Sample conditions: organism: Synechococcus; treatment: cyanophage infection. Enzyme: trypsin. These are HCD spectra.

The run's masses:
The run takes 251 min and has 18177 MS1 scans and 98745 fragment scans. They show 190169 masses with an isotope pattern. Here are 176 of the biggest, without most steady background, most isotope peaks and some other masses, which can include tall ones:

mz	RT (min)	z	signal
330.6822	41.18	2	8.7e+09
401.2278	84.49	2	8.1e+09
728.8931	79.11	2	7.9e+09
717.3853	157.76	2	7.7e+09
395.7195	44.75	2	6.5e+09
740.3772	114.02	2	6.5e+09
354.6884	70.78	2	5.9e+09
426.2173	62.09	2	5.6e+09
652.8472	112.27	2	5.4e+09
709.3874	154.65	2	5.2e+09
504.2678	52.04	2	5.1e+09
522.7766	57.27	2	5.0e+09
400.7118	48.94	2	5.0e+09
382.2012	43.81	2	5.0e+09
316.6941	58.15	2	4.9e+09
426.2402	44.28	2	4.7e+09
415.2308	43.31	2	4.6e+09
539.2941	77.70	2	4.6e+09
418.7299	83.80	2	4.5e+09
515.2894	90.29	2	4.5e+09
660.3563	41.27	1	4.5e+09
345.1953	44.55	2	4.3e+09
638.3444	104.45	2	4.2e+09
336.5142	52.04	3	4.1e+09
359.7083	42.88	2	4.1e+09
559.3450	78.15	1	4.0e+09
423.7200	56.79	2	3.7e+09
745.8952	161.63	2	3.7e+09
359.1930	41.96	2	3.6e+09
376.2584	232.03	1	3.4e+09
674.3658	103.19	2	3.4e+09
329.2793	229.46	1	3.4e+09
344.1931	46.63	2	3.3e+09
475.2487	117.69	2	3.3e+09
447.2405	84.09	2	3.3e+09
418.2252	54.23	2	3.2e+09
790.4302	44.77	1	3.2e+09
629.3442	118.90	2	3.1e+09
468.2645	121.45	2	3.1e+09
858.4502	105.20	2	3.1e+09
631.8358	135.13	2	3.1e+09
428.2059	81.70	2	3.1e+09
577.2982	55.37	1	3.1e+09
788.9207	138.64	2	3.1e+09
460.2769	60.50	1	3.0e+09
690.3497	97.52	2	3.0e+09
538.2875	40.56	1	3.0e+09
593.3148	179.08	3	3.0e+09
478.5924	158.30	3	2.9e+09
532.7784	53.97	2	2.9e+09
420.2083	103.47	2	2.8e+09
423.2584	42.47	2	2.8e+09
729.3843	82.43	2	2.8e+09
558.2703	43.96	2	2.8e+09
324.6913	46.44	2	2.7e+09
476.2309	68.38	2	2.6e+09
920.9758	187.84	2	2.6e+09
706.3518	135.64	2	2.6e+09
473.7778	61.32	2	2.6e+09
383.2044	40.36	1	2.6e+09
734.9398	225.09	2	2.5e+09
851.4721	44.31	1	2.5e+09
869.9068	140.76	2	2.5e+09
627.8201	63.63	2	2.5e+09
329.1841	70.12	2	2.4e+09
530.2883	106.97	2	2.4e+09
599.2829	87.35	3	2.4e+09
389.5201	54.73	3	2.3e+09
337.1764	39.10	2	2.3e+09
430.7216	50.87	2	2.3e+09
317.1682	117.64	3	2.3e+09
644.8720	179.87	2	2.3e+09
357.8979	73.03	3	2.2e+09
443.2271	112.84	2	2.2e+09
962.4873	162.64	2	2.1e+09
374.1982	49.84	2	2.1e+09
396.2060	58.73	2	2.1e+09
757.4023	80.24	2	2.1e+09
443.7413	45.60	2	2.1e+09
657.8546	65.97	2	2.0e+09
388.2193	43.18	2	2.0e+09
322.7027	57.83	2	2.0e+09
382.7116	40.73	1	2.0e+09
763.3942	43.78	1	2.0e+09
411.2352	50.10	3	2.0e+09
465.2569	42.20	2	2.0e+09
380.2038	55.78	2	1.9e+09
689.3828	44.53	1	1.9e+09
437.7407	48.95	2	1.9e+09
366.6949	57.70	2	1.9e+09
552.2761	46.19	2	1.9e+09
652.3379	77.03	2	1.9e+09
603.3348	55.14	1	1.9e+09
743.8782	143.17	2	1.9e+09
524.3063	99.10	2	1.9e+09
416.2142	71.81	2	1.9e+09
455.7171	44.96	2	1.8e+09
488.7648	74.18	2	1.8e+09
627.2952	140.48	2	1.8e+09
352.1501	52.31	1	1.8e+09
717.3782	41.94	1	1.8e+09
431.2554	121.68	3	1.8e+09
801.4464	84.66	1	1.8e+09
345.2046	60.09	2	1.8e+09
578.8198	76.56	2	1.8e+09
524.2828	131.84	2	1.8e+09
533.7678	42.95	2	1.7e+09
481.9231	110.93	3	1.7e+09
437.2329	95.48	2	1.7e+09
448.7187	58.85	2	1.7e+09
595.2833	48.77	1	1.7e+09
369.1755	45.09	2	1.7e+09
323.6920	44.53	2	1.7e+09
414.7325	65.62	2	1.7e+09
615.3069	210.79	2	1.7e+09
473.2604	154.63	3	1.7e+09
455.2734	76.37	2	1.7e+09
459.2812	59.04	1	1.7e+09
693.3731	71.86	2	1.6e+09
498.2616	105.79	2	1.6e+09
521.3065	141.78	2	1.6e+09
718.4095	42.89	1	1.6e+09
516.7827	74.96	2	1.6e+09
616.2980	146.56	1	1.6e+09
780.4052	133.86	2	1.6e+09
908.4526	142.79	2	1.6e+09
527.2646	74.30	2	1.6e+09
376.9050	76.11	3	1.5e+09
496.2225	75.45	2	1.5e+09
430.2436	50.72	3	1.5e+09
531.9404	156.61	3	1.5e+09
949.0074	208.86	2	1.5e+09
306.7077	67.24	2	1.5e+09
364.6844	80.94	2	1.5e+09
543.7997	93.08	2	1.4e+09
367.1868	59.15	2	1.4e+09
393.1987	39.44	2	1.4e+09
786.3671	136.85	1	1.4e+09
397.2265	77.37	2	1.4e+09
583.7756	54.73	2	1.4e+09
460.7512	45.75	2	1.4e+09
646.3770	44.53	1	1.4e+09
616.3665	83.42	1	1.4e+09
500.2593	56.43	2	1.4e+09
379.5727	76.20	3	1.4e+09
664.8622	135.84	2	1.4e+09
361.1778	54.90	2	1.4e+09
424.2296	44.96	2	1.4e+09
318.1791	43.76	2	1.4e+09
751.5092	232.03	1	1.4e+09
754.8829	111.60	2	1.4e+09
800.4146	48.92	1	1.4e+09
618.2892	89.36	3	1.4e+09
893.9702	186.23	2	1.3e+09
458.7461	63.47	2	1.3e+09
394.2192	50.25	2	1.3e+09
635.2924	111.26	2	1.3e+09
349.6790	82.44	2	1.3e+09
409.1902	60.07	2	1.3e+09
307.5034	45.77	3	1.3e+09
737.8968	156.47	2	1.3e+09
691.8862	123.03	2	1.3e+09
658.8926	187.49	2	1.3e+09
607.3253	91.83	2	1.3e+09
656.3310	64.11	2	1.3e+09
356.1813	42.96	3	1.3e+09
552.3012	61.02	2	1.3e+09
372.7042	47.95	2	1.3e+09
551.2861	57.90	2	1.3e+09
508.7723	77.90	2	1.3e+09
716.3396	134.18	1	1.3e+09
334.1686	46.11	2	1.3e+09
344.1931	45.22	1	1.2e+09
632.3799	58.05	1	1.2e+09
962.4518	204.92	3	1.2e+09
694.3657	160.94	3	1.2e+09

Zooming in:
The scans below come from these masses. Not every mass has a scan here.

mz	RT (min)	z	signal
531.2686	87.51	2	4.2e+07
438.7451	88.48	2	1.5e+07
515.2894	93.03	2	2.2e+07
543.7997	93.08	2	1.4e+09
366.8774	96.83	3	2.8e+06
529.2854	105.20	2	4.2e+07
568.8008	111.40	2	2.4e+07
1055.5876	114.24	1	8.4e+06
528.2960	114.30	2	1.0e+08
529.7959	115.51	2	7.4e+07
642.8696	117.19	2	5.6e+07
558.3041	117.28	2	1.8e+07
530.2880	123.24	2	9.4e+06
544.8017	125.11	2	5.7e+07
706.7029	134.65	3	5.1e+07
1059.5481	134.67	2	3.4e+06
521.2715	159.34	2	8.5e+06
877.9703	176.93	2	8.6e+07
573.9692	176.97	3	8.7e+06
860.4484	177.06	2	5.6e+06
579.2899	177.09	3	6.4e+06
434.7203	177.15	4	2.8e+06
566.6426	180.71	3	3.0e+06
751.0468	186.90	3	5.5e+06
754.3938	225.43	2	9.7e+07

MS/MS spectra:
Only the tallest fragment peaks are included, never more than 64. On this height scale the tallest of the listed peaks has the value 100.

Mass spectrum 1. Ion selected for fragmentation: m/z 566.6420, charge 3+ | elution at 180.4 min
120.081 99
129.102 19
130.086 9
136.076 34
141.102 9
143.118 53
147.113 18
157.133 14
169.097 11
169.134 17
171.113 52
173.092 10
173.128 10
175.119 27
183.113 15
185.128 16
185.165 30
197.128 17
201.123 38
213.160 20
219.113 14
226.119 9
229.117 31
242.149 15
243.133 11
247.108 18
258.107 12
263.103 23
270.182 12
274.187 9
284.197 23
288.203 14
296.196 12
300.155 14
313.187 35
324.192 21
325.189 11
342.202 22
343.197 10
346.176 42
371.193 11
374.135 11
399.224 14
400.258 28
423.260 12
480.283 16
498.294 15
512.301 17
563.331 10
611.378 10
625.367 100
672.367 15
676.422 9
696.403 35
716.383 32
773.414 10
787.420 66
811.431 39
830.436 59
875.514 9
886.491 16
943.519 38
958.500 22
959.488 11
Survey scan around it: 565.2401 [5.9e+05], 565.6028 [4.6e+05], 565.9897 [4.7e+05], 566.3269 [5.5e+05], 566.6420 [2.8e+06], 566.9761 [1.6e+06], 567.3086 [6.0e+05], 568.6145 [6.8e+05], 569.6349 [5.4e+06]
Interpreted peaks: 147.113 is y1 +K, 400.258 is y4 +GPV, 625.367 is y6 +PQ, 313.187 is y6^2, 696.403 is y7 +A, 811.431 is y8 +D, 958.500 is y9 +F, 229.117 is b2 +EV, 342.202 is b3 +L, 498.294 is b5 +VG, 611.378 is b6 +I, 129.102 is y1-H2O, 130.086 is y1-NH3, 324.192 is b3-H2O, 423.260 is b4-H2O, 480.283 is b5-H2O, 201.123 is a2, 270.182 is int. LVG, 300.155 is int. GIE, 399.224 is int. VGIE, 120.081 is imm(F)
Ranking:
  EVLVGIEFDAPQGPVK (prob. 99%)

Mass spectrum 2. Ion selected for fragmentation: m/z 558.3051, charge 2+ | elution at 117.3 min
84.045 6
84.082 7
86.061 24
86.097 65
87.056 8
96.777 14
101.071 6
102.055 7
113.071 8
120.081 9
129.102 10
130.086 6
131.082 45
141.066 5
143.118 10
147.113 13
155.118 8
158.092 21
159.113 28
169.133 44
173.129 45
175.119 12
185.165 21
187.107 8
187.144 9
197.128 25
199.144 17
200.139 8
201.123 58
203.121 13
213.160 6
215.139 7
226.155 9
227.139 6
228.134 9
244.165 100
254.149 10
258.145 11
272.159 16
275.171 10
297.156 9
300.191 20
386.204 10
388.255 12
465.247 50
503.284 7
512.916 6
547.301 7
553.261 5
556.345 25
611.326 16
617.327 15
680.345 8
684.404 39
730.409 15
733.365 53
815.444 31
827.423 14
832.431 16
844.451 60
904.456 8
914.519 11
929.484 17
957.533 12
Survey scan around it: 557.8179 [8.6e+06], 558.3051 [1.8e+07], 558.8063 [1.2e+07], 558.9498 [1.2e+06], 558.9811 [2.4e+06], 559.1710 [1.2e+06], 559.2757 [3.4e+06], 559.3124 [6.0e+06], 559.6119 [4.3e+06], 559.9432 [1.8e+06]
Interpreted peaks: 147.113 is y1 +K, 275.171 is y2 +Q, 388.255 is y3 +L, 503.284 is y4 +D, 617.327 is y5 +N, 730.409 is y6 +L, 844.451 is y7 +N, 957.533 is y8 +L, 272.159 is b2 +(+57.02)-TL, 386.204 is b3 +N, 129.102 is y1-H2O, 130.086 is y1-NH3, 258.145 is y2-NH3, 827.423 is y7-NH3, 254.149 is b2-H2O, 131.082 is a1, 244.165 is a2, 84.045 is imm(Q-NH3), 84.082 is imm(K-NH3), 86.097 is imm(L/I), 87.056 is imm(N), 101.071 is imm(Q)
Ranking:
  (+57.02)-TLNLNDLQK (prob. 75%)
  something else (prob. 25%)

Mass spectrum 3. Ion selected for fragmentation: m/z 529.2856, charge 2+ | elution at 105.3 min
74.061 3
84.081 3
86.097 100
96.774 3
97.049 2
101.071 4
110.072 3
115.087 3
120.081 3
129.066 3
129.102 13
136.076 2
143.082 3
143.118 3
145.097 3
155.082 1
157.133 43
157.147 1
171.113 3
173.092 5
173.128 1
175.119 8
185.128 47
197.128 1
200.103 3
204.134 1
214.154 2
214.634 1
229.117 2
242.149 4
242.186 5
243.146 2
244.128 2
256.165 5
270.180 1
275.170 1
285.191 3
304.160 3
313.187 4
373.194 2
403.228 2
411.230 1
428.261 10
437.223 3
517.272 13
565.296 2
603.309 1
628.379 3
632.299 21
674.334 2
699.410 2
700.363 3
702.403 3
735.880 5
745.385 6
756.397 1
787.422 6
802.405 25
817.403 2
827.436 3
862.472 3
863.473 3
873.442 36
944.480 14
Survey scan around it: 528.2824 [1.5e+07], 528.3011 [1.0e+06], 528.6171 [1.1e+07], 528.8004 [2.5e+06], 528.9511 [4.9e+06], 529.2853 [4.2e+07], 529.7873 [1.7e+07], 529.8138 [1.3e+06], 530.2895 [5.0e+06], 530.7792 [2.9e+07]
Interpreted peaks: 175.119 is y1 +R, 304.160 is y2 +T(+27.99), 403.228 is y3 +V, 517.272 is y4 +N, 632.299 is y5 +D, 745.385 is y6 +L, 373.194 is y6^2, 802.405 is y7 +G, 873.442 is y8 +A, 437.223 is y8^2, 944.480 is y9 +A, 185.128 is b2 +LA, 256.165 is b3 +A, 313.187 is b4 +G, 157.133 is a2, 285.191 is a4, 101.071 is int. AG-CO, 115.087 is int. AA-CO, 129.066 is int. AG, 143.082 is int. AA, 143.118 is int. GL-CO, 171.113 is int. GL, 200.103 is int. AAG, 229.117 is int. LD, 242.149 is int. AGL, 86.097 is imm(L/I)
Ranking:
  LAAGLDNVT(+27.99)R (prob. 90%)

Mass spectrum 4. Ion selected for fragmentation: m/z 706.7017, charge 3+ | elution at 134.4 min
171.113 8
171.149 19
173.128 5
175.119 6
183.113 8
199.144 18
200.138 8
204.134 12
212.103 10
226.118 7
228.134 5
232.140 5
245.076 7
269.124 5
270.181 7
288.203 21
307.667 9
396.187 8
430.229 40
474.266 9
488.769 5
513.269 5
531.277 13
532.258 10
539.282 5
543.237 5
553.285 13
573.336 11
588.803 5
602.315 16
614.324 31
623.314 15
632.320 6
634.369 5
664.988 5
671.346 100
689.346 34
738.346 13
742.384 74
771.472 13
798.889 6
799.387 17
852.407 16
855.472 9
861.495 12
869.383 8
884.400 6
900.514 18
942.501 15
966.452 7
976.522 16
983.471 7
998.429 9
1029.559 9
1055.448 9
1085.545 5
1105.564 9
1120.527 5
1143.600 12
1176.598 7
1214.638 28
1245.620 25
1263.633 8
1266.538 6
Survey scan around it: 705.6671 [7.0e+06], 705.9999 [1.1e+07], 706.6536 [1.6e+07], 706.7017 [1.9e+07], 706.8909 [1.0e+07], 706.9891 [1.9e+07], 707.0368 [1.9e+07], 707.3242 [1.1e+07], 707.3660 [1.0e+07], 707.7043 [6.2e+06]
Interpreted peaks: 175.119 is y1 +R, 288.203 is y2 +L, 614.324 is y5 +PND, 307.667 is y5^2, 671.346 is y6 +G, 742.384 is y7 +A, 855.472 is y8 +L, 942.501 is y9 +S, 171.113 is b2 +AV, 270.181 is b3 +V, 634.369 is b7, 861.495 is b10 +GGL, 976.522 is b11 +D, 488.769 is b11^2, 1105.564 is b12 +E, 553.285 is b12^2, 1176.598 is b13 +A, 588.803 is b13^2, 1263.633 is b14 +S, 632.320 is b14^2, 1245.620 is b14-H2O, 623.314 is b14-H2O^2, 171.149 is int. VV-CO, 199.144 is int. VV, 212.103 is int. PN, 226.118 is int. AGP, 228.134 is int. GGL, 245.076 is int. DE, 269.124 is int. GPN
Ranking:
  AVVVHGAGGLDEASLAGPNDLR (prob. 99%)
Likely co-fragmented peptide: FPYTTQMEGPNYSATPEGK (3+, m/z 706.65): 204.134 is y2, 430.229 is y4, 531.277 is y5, 602.315 is y6, 689.346 is y7, 738.346 is b6, 852.407 is y8, 869.383 is b7, 966.452 is y9, 998.429 is b8, 1055.448 is b9, 1120.527 is y11, 1266.538 is b11

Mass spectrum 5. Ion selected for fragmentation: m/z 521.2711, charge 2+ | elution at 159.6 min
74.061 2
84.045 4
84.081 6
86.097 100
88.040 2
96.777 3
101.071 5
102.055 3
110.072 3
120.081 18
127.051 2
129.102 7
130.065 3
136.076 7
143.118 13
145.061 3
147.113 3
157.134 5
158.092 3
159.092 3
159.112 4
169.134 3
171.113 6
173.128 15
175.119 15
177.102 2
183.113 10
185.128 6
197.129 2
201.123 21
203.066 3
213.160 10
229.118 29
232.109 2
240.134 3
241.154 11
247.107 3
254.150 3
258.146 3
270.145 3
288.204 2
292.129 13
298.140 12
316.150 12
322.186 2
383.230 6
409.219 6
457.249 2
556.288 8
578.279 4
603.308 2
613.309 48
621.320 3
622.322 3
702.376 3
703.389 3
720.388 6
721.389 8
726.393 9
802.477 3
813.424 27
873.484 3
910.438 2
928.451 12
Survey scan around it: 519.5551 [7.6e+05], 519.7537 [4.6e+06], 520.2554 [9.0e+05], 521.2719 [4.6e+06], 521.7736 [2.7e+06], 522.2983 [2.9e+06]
Interpreted peaks: 175.119 is y1 +R, 322.186 is y2 +F, 409.219 is y3 +S, 556.288 is y4 +F, 613.309 is y5 +G, 726.393 is y6 +L, 813.424 is y7 +S, 928.451 is y8 +D, 229.118 is b2 +LD, 316.150 is b3 +S, 158.092 is y1-NH3, 910.438 is y8-H2O, 298.140 is b3-H2O, 201.123 is a2, 143.118 is int. LG-CO, 171.113 is int. LG, 203.066 is int. DS, 240.134 is int. SLG-H2O, 258.146 is int. SLG, 292.129 is int. GFS, 86.097 is imm(L/I), 88.040 is imm(D), 120.081 is imm(F)
Ranking:
  LDSLGFSFR (prob. 99%)

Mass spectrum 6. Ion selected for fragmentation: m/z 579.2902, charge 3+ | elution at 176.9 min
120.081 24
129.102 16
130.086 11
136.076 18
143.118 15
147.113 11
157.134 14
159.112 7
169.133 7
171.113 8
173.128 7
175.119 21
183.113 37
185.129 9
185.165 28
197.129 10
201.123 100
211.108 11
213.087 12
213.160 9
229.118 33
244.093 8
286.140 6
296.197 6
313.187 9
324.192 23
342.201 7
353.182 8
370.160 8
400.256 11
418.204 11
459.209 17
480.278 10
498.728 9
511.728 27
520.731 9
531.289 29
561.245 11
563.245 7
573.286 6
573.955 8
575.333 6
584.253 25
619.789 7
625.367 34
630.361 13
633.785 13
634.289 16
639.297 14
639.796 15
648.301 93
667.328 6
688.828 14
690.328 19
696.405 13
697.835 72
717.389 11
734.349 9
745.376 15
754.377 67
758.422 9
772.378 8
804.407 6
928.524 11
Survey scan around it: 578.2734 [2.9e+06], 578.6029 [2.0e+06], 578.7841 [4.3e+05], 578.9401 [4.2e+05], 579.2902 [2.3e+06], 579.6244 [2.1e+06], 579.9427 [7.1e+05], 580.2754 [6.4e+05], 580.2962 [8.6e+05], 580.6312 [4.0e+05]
Relative to scan 1, the neutral mass is about 37.94 Da heavier. Shared peaks include scan 1's b2, b3, y1, y4, y6, y6^2 and y7.
Interpreted peaks: 147.113 is y1 +K, 400.256 is y4 +GPV, 625.367 is y6 +PQ, 313.187 is y6^2, 696.405 is y7 +A, 563.245 is y10^2 +E(+37.95)FD, 619.789 is y11^2 +I, 648.301 is y12^2 +G, 697.835 is y13^2 +V, 754.377 is y14^2 +L, 229.118 is b2 +EV, 342.201 is b3 +L, 129.102 is y1-H2O, 130.086 is y1-NH3, 639.297 is y12-H2O^2, 688.828 is y13-H2O^2, 745.376 is y14-H2O^2, 211.108 is b2-H2O, 324.192 is b3-H2O, 480.278 is b5-H2O, 201.123 is a2, 573.286 is precursor-H2O^3, 143.118 is int. GI-CO, 169.133 is int. PV-CO, 171.113 is int. GI, 185.165 is int. VL-CO, 197.129 is int. PV, 213.160 is int. VL, 120.081 is imm(F), 639.796 is y12-H2O^2 iso1
Ranking:
  EVLVGIEFDAPQGPVK, carrying a calcium ion in place of two protons (+37.947 Da) at an undetermined site (prob. 90%)

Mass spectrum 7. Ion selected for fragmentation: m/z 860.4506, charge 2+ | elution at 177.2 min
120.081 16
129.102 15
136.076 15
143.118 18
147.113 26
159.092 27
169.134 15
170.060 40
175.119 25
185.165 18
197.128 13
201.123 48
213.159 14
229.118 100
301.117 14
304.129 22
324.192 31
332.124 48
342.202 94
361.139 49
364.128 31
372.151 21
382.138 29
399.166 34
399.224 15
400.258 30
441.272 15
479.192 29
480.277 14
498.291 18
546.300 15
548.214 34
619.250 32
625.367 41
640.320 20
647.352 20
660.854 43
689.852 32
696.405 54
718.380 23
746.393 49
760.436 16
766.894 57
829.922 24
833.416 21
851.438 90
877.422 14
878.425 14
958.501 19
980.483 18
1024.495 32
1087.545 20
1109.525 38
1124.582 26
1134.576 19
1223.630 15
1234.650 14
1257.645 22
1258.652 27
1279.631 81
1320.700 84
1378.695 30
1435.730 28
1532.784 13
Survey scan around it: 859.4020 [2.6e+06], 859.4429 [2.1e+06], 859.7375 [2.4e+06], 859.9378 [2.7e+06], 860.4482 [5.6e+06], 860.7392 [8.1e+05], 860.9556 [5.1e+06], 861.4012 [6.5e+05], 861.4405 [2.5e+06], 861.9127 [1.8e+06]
Relative to scan 1, the neutral mass is about 21.98 Da heavier. Recurring here: that scan's b2, b3, b5, y1, y4, y6, y7 and y9.
Interpreted peaks: 147.113 is y1 +K, 400.258 is y4 +GPV, 625.367 is y6 +PQ, 696.405 is y7 +A, 958.501 is y9 +FD, 1109.525 is y10 +E(+21.98), 1279.631 is y12 +GI, 640.320 is y12^2, 1378.695 is y13 +V, 689.852 is y13^2, 746.393 is y14^2 +L, 229.118 is b2 +EV, 342.202 is b3 +L, 441.272 is b4 +V, 498.291 is b5 +G, 1024.495 is b9, 129.102 is y1-H2O, 324.192 is b3-H2O, 480.277 is b5-H2O, 201.123 is a2, 851.438 is precursor-H2O^2, 169.134 is int. PV-CO, 185.165 is int. VL-CO, 197.128 is int. PV, 213.159 is int. VL, 120.081 is imm(F)
Ranking:
  EVLVGIEFDAPQGPVK, carrying a sodium ion in place of a proton (+21.982 Da) at an undetermined site (prob. 90%)

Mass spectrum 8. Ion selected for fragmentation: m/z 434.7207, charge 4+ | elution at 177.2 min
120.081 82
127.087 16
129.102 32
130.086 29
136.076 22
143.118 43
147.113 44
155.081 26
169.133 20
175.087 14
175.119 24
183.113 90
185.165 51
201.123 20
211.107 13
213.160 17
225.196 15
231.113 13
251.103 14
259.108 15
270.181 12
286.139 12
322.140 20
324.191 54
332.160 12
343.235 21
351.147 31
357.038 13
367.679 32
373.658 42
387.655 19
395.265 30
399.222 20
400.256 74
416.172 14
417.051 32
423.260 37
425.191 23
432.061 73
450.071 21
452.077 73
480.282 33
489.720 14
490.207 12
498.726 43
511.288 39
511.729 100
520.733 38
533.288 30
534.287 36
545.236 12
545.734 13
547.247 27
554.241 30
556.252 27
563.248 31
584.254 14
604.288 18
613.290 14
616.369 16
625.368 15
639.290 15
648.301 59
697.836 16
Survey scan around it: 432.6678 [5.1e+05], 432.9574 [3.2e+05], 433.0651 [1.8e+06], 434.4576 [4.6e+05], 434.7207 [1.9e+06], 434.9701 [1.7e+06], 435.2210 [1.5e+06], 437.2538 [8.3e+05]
The same neutral mass as scan 6, in a different charge state and at about the same time. A modification may sit on another residue here, which would move the fragments between the two sites. Shared peaks include scan 6's y1, y4, y6, y10^2, y12^2 and y13^2.
Interpreted peaks: 147.113 is y1 +K, 343.235 is y3 +PV, 400.256 is y4 +G, 625.368 is y6 +PQ, 425.191 is y8^2 +D(+37.95)A, 498.726 is y9^2 +F, 563.248 is y10^2 +E, 648.301 is y12^2 +GI, 697.836 is y13^2 +V, 129.102 is y1-H2O, 130.086 is y1-NH3, 511.288 is y5-NH3, 489.720 is y9-H2O^2, 554.241 is y10-H2O^2, 639.290 is y12-H2O^2, 211.107 is b2-H2O, 324.191 is b3-H2O, 423.260 is b4-H2O, 480.282 is b5-H2O, 201.123 is a2, 270.181 is int. LVG, 399.222 is int. VGIE, 120.081 is imm(F)
Ranking:
  EVLVGIEFDAPQGPVK with a calcium ion in place of two protons (+37.947 Da) (unlocalised) (prob. 90%)

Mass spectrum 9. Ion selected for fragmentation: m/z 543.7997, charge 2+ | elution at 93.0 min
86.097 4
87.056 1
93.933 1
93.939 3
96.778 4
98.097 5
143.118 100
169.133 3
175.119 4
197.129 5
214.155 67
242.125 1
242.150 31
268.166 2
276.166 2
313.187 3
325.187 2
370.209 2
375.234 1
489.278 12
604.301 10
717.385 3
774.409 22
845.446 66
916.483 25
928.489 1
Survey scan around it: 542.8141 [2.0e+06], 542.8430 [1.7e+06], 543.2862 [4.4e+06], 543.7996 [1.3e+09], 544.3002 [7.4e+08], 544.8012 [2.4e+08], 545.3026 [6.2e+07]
Interpreted peaks: 175.119 is y1 +R, 276.166 is y2 +T, 375.234 is y3 +V, 489.278 is y4 +N, 604.301 is y5 +D, 717.385 is y6 +L, 774.409 is y7 +G, 845.446 is y8 +A, 916.483 is y9 +A, 242.150 is b2 +(+57.02)-LA, 313.187 is b3 +A, 370.209 is b4 +G, 143.118 is a1, 214.155 is a2, 86.097 is imm(L/I), 87.056 is imm(N)
Ranking:
  (+57.02)-LAAGLDNVTR (prob. 85%)
  something else (prob. 15%)

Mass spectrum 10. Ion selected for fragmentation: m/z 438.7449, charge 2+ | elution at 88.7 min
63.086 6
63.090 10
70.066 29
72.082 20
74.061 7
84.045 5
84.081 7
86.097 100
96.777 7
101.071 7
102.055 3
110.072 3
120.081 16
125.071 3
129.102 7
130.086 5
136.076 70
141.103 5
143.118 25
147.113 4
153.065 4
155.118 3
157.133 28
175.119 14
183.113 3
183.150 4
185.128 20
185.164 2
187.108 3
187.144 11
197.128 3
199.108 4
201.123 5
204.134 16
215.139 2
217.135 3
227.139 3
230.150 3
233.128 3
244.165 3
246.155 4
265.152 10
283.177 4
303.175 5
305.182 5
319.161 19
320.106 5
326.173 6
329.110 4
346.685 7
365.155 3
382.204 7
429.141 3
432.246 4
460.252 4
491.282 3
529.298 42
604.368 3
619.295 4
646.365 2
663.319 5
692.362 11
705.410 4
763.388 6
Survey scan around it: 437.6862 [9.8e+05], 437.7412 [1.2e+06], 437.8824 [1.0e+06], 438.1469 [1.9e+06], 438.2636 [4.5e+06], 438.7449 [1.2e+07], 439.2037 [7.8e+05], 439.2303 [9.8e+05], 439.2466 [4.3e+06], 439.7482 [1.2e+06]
Interpreted peaks: 147.113 is y1 +K, 319.161 is y2 +D(+57.02), 432.246 is y3 +I, 529.298 is y4 +P, 265.152 is y4^2, 692.362 is y5 +Y, 346.685 is y5^2, 382.204 is y6^2 +A, 185.128 is b2 +LA, 129.102 is y1-H2O, 130.086 is y1-NH3, 157.133 is a2, 70.066 is imm(P), 84.081 is imm(K-NH3), 86.097 is imm(L/I), 136.076 is imm(Y)
Ranking:
  LAYPID(+57.02)K (prob. 70%)
  something else (prob. 30%)

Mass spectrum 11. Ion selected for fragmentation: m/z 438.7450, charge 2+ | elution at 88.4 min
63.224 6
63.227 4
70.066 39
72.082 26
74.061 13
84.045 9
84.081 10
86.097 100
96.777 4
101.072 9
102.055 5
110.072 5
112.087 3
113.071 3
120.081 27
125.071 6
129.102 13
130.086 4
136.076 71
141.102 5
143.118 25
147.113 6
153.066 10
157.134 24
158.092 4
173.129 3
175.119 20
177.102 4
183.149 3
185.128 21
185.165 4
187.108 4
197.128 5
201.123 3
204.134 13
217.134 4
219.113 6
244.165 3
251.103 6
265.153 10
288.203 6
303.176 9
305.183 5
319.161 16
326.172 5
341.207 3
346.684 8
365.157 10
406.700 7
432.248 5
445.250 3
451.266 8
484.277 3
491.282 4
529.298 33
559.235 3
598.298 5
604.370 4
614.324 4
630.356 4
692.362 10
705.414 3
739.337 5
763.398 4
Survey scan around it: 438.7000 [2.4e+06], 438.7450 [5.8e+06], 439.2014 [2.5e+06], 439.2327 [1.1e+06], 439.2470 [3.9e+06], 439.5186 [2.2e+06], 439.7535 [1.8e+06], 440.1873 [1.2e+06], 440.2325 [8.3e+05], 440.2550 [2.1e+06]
Interpreted peaks: 147.113 is y1 +K, 319.161 is y2 +D(+57.02), 432.248 is y3 +I, 529.298 is y4 +P, 265.153 is y4^2, 692.362 is y5 +Y, 346.684 is y5^2, 763.398 is y6 +A, 185.128 is b2 +LA, 129.102 is y1-H2O, 130.086 is y1-NH3, 157.134 is a2, 70.066 is imm(P), 84.081 is imm(K-NH3), 86.097 is imm(L/I), 136.076 is imm(Y)
Ranking:
  LAYPID(+57.02)K (prob. 70%)
  something else (prob. 30%)

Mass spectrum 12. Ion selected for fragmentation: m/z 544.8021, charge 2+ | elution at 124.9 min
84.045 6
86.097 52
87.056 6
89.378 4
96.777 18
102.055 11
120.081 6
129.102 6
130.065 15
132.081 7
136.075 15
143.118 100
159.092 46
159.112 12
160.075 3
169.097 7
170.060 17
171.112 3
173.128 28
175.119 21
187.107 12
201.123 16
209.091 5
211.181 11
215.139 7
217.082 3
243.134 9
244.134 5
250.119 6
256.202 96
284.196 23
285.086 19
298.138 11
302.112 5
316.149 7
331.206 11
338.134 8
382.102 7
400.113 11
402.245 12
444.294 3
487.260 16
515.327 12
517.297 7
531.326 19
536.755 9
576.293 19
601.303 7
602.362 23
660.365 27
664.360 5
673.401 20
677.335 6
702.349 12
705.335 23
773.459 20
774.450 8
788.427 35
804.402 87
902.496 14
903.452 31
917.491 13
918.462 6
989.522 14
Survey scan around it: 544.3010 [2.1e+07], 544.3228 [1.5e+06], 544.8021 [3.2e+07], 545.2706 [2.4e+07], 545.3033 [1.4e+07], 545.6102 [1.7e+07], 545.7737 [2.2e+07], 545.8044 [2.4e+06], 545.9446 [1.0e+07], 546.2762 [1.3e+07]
Interpreted peaks: 175.119 is y1 +R, 331.206 is y3 +GV, 444.294 is y4 +L, 531.326 is y5 +S, 660.365 is y6 +E, 773.459 is y7 +L, 902.496 is y8 +E, 989.522 is y9 +S, 187.107 is b2 +VS, 316.149 is b3 +E, 169.097 is b2-H2O, 298.138 is b3-H2O, 159.112 is a2, 84.045 is imm(E-H2O), 86.097 is imm(L/I), 102.055 is imm(E)
Ranking:
  VSELESLGVR (prob. 99%)
Likely co-fragmented peptide: WDDASINIR (2+, m/z 545.27): 302.112 is b2, 402.245 is y3, 515.327 is y4, 602.362 is y5, 673.401 is y6, 788.427 is y7, 903.452 is y8

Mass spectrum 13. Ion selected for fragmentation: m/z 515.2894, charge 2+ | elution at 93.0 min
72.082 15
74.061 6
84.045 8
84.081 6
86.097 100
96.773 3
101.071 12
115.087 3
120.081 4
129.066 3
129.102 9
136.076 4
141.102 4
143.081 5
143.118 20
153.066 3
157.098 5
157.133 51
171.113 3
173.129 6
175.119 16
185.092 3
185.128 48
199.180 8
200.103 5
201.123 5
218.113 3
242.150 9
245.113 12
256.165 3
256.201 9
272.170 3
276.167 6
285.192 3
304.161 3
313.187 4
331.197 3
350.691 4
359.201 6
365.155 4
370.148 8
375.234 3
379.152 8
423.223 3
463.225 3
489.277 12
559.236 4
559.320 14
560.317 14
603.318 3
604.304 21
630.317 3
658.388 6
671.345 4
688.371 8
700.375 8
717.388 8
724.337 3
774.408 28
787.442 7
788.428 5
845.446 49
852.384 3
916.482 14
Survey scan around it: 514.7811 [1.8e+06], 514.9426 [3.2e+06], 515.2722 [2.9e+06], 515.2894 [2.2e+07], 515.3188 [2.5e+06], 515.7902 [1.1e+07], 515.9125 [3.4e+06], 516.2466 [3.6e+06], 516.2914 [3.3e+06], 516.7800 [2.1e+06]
Relative to scan 9, the neutral mass is about 57.02 Da lighter. The peaks in common include scan 9's y2, y3, y4, y5, y6, y7, y8 and y9. Shifted by that mass: scan 9's b2 to 185.128, b3 to 256.165, b4 to 313.187.
Interpreted peaks: 175.119 is y1 +R, 276.167 is y2 +T, 375.234 is y3 +V, 489.277 is y4 +N, 604.304 is y5 +D, 717.388 is y6 +L, 359.201 is y6^2, 774.408 is y7 +G, 845.446 is y8 +A, 423.223 is y8^2, 916.482 is y9 +A, 185.128 is b2 +LA, 256.165 is b3 +A, 313.187 is b4 +G, 157.133 is a2, 285.192 is a4, 101.071 is int. AG-CO, 115.087 is int. AA-CO, 129.066 is int. AG, 143.081 is int. AA, 143.118 is int. GL-CO, 171.113 is int. GL, 173.129 is int. VT-CO, 200.103 is int. AAG, 201.123 is int. VT, 242.150 is int. AGL, 72.082 is imm(V), 74.061 is imm(T), 86.097 is imm(L/I)
Ranking:
  LAAGLDNVTR (prob. 99%)

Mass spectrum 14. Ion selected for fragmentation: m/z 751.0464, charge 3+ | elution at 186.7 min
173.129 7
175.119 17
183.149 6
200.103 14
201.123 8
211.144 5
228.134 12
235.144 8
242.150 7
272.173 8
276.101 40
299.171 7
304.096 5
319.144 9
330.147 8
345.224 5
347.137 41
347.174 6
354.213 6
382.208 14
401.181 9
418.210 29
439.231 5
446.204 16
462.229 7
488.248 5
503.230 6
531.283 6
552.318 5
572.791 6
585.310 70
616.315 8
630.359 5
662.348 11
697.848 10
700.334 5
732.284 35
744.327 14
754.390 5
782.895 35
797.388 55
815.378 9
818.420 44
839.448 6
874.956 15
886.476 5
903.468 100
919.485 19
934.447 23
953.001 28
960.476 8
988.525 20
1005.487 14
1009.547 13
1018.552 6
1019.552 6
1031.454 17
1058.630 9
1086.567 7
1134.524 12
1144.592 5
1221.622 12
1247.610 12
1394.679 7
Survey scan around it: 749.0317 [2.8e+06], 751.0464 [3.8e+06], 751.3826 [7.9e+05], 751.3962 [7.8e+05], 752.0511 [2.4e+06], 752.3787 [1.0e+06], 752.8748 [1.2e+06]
Interpreted peaks: 175.119 is y1 +R, 585.310 is y5, 700.334 is y6 +D, 797.388 is y7 +P, 934.447 is y8 +H, 1005.487 is y9 +A, 1134.524 is y10 +E, 1247.610 is y11 +L, 1394.679 is y12 +F, 697.848 is y12^2, 754.390 is y13^2 +L, 782.895 is y14^2 +G, 818.420 is y15^2 +A, 874.956 is y16^2 +L, 903.468 is y17^2 +G, 953.001 is y18^2 +V, 988.525 is y19^2 +A, 276.101 is b3 +AGM(+15.99), 347.137 is b4 +A, 446.204 is b5 +V, 503.230 is b6 +G, 616.315 is b7 +L, 382.208 is b5-CH4SO, 439.231 is b6-CH4SO, 839.448 is b10-H2O, 319.144 is a4, 418.210 is a5, 200.103 is int. QA, 228.134 is int. AVG, 242.150 is int. GLA, 299.171 is int. GLAG
Ranking:
  AGM(+15.99)AVGLAGLFLEAHPDPNQAR (prob. 99%)

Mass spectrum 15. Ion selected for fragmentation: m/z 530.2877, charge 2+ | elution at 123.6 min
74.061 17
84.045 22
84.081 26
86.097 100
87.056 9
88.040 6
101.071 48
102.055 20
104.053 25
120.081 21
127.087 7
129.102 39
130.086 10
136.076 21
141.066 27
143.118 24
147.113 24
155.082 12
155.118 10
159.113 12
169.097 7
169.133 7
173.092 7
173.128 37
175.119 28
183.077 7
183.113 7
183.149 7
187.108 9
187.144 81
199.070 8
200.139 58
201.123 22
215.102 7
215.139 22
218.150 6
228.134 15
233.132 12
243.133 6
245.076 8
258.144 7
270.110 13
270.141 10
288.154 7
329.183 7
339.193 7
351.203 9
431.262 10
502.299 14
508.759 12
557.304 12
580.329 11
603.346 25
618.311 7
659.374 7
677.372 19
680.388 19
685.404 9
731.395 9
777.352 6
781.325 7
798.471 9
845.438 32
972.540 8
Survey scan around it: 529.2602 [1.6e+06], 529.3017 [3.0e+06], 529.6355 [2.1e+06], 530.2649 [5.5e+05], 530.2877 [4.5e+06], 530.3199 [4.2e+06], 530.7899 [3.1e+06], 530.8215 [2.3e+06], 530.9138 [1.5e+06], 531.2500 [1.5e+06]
Interpreted peaks: 147.113 is y1 +K, 618.311 is y5, 731.395 is y6 +L, 845.438 is y7 +N, 215.139 is b2 +TL, 329.183 is b3 +N, 129.102 is y1-H2O, 130.086 is y1-NH3, 258.144 is y2-NH3, 74.061 is a1, 187.144 is a2, 84.045 is imm(Q-NH3), 84.081 is imm(K-NH3), 86.097 is imm(L/I), 87.056 is imm(N), 88.040 is imm(D), 101.071 is imm(Q)
Ranking:
  TLNLN(+0.98)DLQK (prob. 65%)
  TLNLNDLQ(+0.98)K (prob. 20%)
  something else (prob. 15%)

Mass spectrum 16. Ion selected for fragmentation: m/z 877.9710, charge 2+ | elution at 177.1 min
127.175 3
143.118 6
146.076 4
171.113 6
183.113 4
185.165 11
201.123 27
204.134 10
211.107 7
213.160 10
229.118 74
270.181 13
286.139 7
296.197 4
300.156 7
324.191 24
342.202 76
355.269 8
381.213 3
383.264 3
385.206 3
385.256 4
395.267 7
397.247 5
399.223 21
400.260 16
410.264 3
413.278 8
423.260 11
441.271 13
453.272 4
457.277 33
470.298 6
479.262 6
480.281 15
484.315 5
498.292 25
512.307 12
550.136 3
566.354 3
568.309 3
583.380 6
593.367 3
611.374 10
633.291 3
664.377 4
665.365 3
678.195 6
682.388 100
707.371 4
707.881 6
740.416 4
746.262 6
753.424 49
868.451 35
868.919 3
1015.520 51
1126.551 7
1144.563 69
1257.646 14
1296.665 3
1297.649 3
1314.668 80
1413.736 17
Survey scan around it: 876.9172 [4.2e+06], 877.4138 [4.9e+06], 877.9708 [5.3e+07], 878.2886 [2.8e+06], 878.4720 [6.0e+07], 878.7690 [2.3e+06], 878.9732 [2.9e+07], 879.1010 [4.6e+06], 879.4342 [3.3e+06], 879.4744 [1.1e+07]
Interpreted peaks: none
Ranking: none found

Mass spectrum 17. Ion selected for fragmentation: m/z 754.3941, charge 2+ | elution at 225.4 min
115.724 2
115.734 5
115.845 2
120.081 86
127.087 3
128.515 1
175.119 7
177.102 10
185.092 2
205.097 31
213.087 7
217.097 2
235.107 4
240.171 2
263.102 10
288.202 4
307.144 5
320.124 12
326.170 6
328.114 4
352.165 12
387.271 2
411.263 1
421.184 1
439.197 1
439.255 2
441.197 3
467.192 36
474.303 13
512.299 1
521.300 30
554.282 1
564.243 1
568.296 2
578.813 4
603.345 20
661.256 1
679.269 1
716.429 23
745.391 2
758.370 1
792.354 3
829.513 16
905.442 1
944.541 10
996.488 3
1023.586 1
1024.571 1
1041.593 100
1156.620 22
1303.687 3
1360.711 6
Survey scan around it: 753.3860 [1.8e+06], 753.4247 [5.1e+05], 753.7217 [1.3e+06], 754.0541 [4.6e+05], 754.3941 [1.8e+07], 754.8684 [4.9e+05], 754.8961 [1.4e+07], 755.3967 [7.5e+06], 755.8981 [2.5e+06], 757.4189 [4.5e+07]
Interpreted peaks: 175.119 is y1 +R, 288.202 is y2 +L, 387.271 is y3 +V, 474.303 is y4 +S, 603.345 is y5 +E, 716.429 is y6 +L, 829.513 is y7 +L, 944.541 is y8 +D, 1041.593 is y9 +P, 521.300 is y9^2, 1156.620 is y10 +D, 578.813 is y10^2, 1303.687 is y11 +F, 1360.711 is y12 +G, 205.097 is b2 +FG, 352.165 is b3 +F, 467.192 is b4 +D, 564.243 is b5 +P, 679.269 is b6 +D, 792.354 is b7 +L, 905.442 is b8 +L, 1023.586 is y9-H2O, 1024.571 is y9-NH3, 512.299 is y9-H2O^2, 661.256 is b6-H2O, 177.102 is a2, 439.197 is a4, 745.391 is precursor-H2O^2, 185.092 is int. DP-CO, 213.087 is int. DP, 235.107 is int. FD-CO, 263.102 is int. FD, 320.124 is int. GFD, 326.170 is int. PDL, 328.114 is int. DPD, 439.255 is int. PDLL, 441.197 is int. DPDL, 568.296 is int. PDLLE, 120.081 is imm(F)
Ranking:
  FGFDPDLLESVLR (prob. 99%)

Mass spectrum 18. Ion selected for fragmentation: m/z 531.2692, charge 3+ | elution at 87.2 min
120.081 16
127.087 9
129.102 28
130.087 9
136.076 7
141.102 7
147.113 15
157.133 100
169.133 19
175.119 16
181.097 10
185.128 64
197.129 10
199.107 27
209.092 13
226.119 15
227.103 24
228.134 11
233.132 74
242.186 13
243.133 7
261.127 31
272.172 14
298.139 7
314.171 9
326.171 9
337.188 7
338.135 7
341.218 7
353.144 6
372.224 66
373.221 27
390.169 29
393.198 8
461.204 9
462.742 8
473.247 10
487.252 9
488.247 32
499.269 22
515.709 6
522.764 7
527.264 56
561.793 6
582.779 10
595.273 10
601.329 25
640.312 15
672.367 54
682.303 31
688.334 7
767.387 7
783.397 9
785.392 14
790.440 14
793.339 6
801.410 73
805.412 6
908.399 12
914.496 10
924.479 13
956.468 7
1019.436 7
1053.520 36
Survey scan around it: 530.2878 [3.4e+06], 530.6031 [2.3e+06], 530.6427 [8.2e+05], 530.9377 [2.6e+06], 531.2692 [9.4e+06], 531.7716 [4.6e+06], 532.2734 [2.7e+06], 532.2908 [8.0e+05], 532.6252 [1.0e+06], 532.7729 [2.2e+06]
Interpreted peaks: 175.119 is y1 +R, 473.247 is y5, 688.334 is y7 +SQ, 785.392 is y8 +P, 393.198 is y8^2, 337.188 is b4, 595.273 is b6 +EE, 805.412 is b8 +PI, 767.387 is y8-H2O, 141.102 is a2
Ranking:
  APAPEEPIPSQGPSGR isolated at M+2 (prob. 75%)
  something else (prob. 25%)

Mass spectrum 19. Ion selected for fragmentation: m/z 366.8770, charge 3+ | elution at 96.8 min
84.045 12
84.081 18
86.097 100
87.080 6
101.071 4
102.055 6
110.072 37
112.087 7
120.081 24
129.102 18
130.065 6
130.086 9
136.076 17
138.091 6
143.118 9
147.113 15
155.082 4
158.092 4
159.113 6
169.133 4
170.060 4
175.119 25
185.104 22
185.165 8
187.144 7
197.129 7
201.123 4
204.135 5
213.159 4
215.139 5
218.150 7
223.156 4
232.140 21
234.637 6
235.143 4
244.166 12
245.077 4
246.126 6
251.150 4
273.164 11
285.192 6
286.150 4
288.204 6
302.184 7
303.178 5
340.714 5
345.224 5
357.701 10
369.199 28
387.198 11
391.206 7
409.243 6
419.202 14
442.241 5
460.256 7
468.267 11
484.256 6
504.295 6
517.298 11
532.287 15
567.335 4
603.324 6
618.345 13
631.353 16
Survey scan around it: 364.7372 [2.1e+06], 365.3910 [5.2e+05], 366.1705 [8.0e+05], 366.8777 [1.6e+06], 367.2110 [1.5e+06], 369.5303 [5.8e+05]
Interpreted peaks: 175.119 is y1 +R, 232.140 is y2 +G, 369.199 is y3 +H, 185.104 is y3^2, 468.267 is y4 +V, 234.637 is y4^2, 567.335 is y5 +V, 340.714 is y6^2 +L, 409.243 is y7^2 +H, 273.164 is y7^3, 419.202 is b4, 532.287 is b5 +L, 631.353 is b6 +V, 158.092 is y1-NH3, 84.045 is a1, 391.206 is a4, 504.295 is a5, 185.165 is int. LV-CO, 213.159 is int. LV, 223.156 is int. LH-CO, 251.150 is int. LH, 86.097 is imm(L/I), 101.071 is imm(Q), 110.072 is imm(H), 112.087 is imm(R-NH3)
Ranking:
  (-17.03)-QGLHLVVHGR (prob. 99%)

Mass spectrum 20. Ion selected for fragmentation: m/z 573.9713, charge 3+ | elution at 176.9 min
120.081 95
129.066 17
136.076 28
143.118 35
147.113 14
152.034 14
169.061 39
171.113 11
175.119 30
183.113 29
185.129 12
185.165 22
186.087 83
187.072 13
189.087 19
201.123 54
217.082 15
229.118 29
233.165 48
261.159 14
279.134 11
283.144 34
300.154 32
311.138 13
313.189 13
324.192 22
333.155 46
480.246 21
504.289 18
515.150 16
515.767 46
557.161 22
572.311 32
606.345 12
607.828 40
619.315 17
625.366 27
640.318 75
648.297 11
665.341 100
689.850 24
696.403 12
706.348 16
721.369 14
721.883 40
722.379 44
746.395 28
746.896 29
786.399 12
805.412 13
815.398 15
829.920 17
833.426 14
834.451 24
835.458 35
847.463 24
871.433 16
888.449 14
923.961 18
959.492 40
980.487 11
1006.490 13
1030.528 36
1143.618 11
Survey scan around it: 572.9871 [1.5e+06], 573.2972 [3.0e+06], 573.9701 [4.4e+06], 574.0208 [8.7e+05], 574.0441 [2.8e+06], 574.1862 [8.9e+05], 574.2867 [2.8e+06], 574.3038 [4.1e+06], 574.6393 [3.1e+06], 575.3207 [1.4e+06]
Same neutral mass as scan 7, at another charge and at about the same time. A modification may sit on another residue here, which would move the fragments between the two sites. Recurring here: scan 7's b2, y1, y6, y7, y12^2, y13^2 and y14^2.
Interpreted peaks: 147.113 is y1 +K, 625.366 is y6, 313.189 is y6^2, 696.403 is y7 +A, 980.487 is y9 +FD(+21.98), 640.318 is y12^2 +GIE, 689.850 is y13^2 +V, 746.395 is y14^2 +L, 229.118 is b2 +EV, 815.398 is y8-H2O, 324.192 is b3-H2O, 1006.490 is b9-H2O, 201.123 is a2, 300.154 is int. GIE, 120.081 is imm(F), 746.896 is y14^2 iso1
Ranking:
  EVLVGIEFDAPQGPVK with a sodium ion in place of a proton (+21.982 Da) (unlocalised) (prob. 90%)

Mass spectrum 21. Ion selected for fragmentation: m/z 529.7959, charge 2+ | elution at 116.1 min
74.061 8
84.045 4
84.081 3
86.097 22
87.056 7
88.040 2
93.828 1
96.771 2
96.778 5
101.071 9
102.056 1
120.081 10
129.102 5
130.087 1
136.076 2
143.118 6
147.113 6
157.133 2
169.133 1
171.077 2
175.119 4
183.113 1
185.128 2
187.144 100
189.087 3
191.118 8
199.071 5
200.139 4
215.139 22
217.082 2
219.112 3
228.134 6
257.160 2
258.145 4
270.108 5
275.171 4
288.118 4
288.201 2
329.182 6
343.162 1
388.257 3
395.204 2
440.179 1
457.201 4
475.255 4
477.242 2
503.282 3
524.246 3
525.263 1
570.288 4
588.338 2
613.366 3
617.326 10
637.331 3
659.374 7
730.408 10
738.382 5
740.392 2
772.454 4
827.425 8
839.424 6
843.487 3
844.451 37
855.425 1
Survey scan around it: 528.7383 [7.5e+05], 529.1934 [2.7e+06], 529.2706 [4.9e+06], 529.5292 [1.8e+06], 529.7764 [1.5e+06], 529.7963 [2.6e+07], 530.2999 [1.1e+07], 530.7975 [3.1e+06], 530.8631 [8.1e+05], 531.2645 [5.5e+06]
Interpreted peaks: 147.113 is y1 +K, 275.171 is y2 +Q, 388.257 is y3 +L, 503.282 is y4 +D, 617.326 is y5 +N, 730.408 is y6 +L, 844.451 is y7 +N, 215.139 is b2 +TL, 329.182 is b3 +N, 129.102 is y1-H2O, 130.087 is y1-NH3, 257.160 is y2-H2O, 258.145 is y2-NH3, 827.425 is y7-NH3, 74.061 is a1, 187.144 is a2, 200.139 is int. LN-CO, 228.134 is int. LN, 343.162 is int. LND, 457.201 is int. NLND, 84.045 is imm(Q-NH3), 84.081 is imm(K-NH3), 86.097 is imm(L/I), 87.056 is imm(N), 88.040 is imm(D), 101.071 is imm(Q)
Ranking:
  TLNLNDLQK (prob. 99%)
Likely co-fragmented peptide: AFTTLEGYR (2+, m/z 529.27): 175.119 is y1, 219.112 is b2, 395.204 is y3, 524.246 is y4, 637.331 is y5, 738.382 is y6, 839.424 is y7

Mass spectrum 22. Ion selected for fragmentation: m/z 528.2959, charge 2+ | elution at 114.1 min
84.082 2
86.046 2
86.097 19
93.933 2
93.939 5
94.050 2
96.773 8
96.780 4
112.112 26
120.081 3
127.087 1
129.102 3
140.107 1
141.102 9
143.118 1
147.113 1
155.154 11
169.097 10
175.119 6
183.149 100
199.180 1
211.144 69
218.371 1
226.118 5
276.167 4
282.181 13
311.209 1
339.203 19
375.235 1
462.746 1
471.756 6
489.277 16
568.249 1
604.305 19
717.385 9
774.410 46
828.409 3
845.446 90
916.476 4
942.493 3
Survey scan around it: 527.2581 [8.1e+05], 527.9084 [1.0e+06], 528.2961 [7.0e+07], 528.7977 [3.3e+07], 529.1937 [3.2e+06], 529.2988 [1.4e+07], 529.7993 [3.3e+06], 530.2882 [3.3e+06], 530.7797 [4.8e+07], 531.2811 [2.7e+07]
Relative to scan 13, this peptide measures about 26.01 Da heavier. Shared peaks include that scan's y2, y3, y4, y5, y6, y7, y8 and y9. Shifted by that mass: that scan's b2 to 211.144, b3 to 282.181, b4 to 339.203.
Interpreted peaks: 175.119 is y1 +R, 276.167 is y2 +T, 375.235 is y3 +V, 489.277 is y4 +N, 604.305 is y5 +D, 717.385 is y6 +L, 774.410 is y7 +G, 845.446 is y8 +A, 916.476 is y9 +A, 140.107 is b1 +(+26.02)-L, 211.144 is b2 +A, 282.181 is b3 +A, 339.203 is b4 +G, 112.112 is a1, 183.149 is a2, 311.209 is a4, 86.097 is imm(L/I)
Ranking:
  (+26.02)-LAAGLDNVTR (prob. 85%)
  something else (prob. 15%)

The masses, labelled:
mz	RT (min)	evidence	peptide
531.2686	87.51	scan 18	APAPEEPIPSQGPSGR isolated at M+2 (uncertain)
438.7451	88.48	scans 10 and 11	LAYPID(+57.02)K (uncertain)
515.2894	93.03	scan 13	LAAGLDNVTR
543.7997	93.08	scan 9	(+57.02)-LAAGLDNVTR
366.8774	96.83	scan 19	(-17.03)-QGLHLVVHGR
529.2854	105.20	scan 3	LAAGLDNVT(+27.99)R
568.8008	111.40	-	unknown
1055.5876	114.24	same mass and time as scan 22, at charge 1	(+26.02)-LAAGLDNVTR
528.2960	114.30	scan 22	(+26.02)-LAAGLDNVTR
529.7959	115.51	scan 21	TLNLNDLQK
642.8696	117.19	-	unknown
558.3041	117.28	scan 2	(+57.02)-TLNLNDLQK (uncertain)
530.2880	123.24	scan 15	TLNLN(+0.98)DLQK (site uncertain)
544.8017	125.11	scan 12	VSELESLGVR
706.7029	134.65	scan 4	AVVVHGAGGLDEASLAGPNDLR
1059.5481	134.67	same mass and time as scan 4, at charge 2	AVVVHGAGGLDEASLAGPNDLR
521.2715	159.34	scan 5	LDSLGFSFR
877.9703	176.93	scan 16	unknown
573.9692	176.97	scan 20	EVLVGIEFDAPQGPVK plus a sodium ion in place of a proton (+21.982 Da), site not determined
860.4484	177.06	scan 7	EVLVGIEFDAPQGPVK plus a sodium ion in place of a proton (+21.982 Da), site not determined
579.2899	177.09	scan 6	EVLVGIEFDAPQGPVK plus a calcium ion in place of two protons (+37.947 Da), site not determined
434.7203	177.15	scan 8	EVLVGIEFDAPQGPVK plus a calcium ion in place of two protons (+37.947 Da), site not determined
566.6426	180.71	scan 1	EVLVGIEFDAPQGPVK
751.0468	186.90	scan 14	AGM(+15.99)AVGLAGLFLEAHPDPNQAR
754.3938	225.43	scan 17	FGFDPDLLESVLR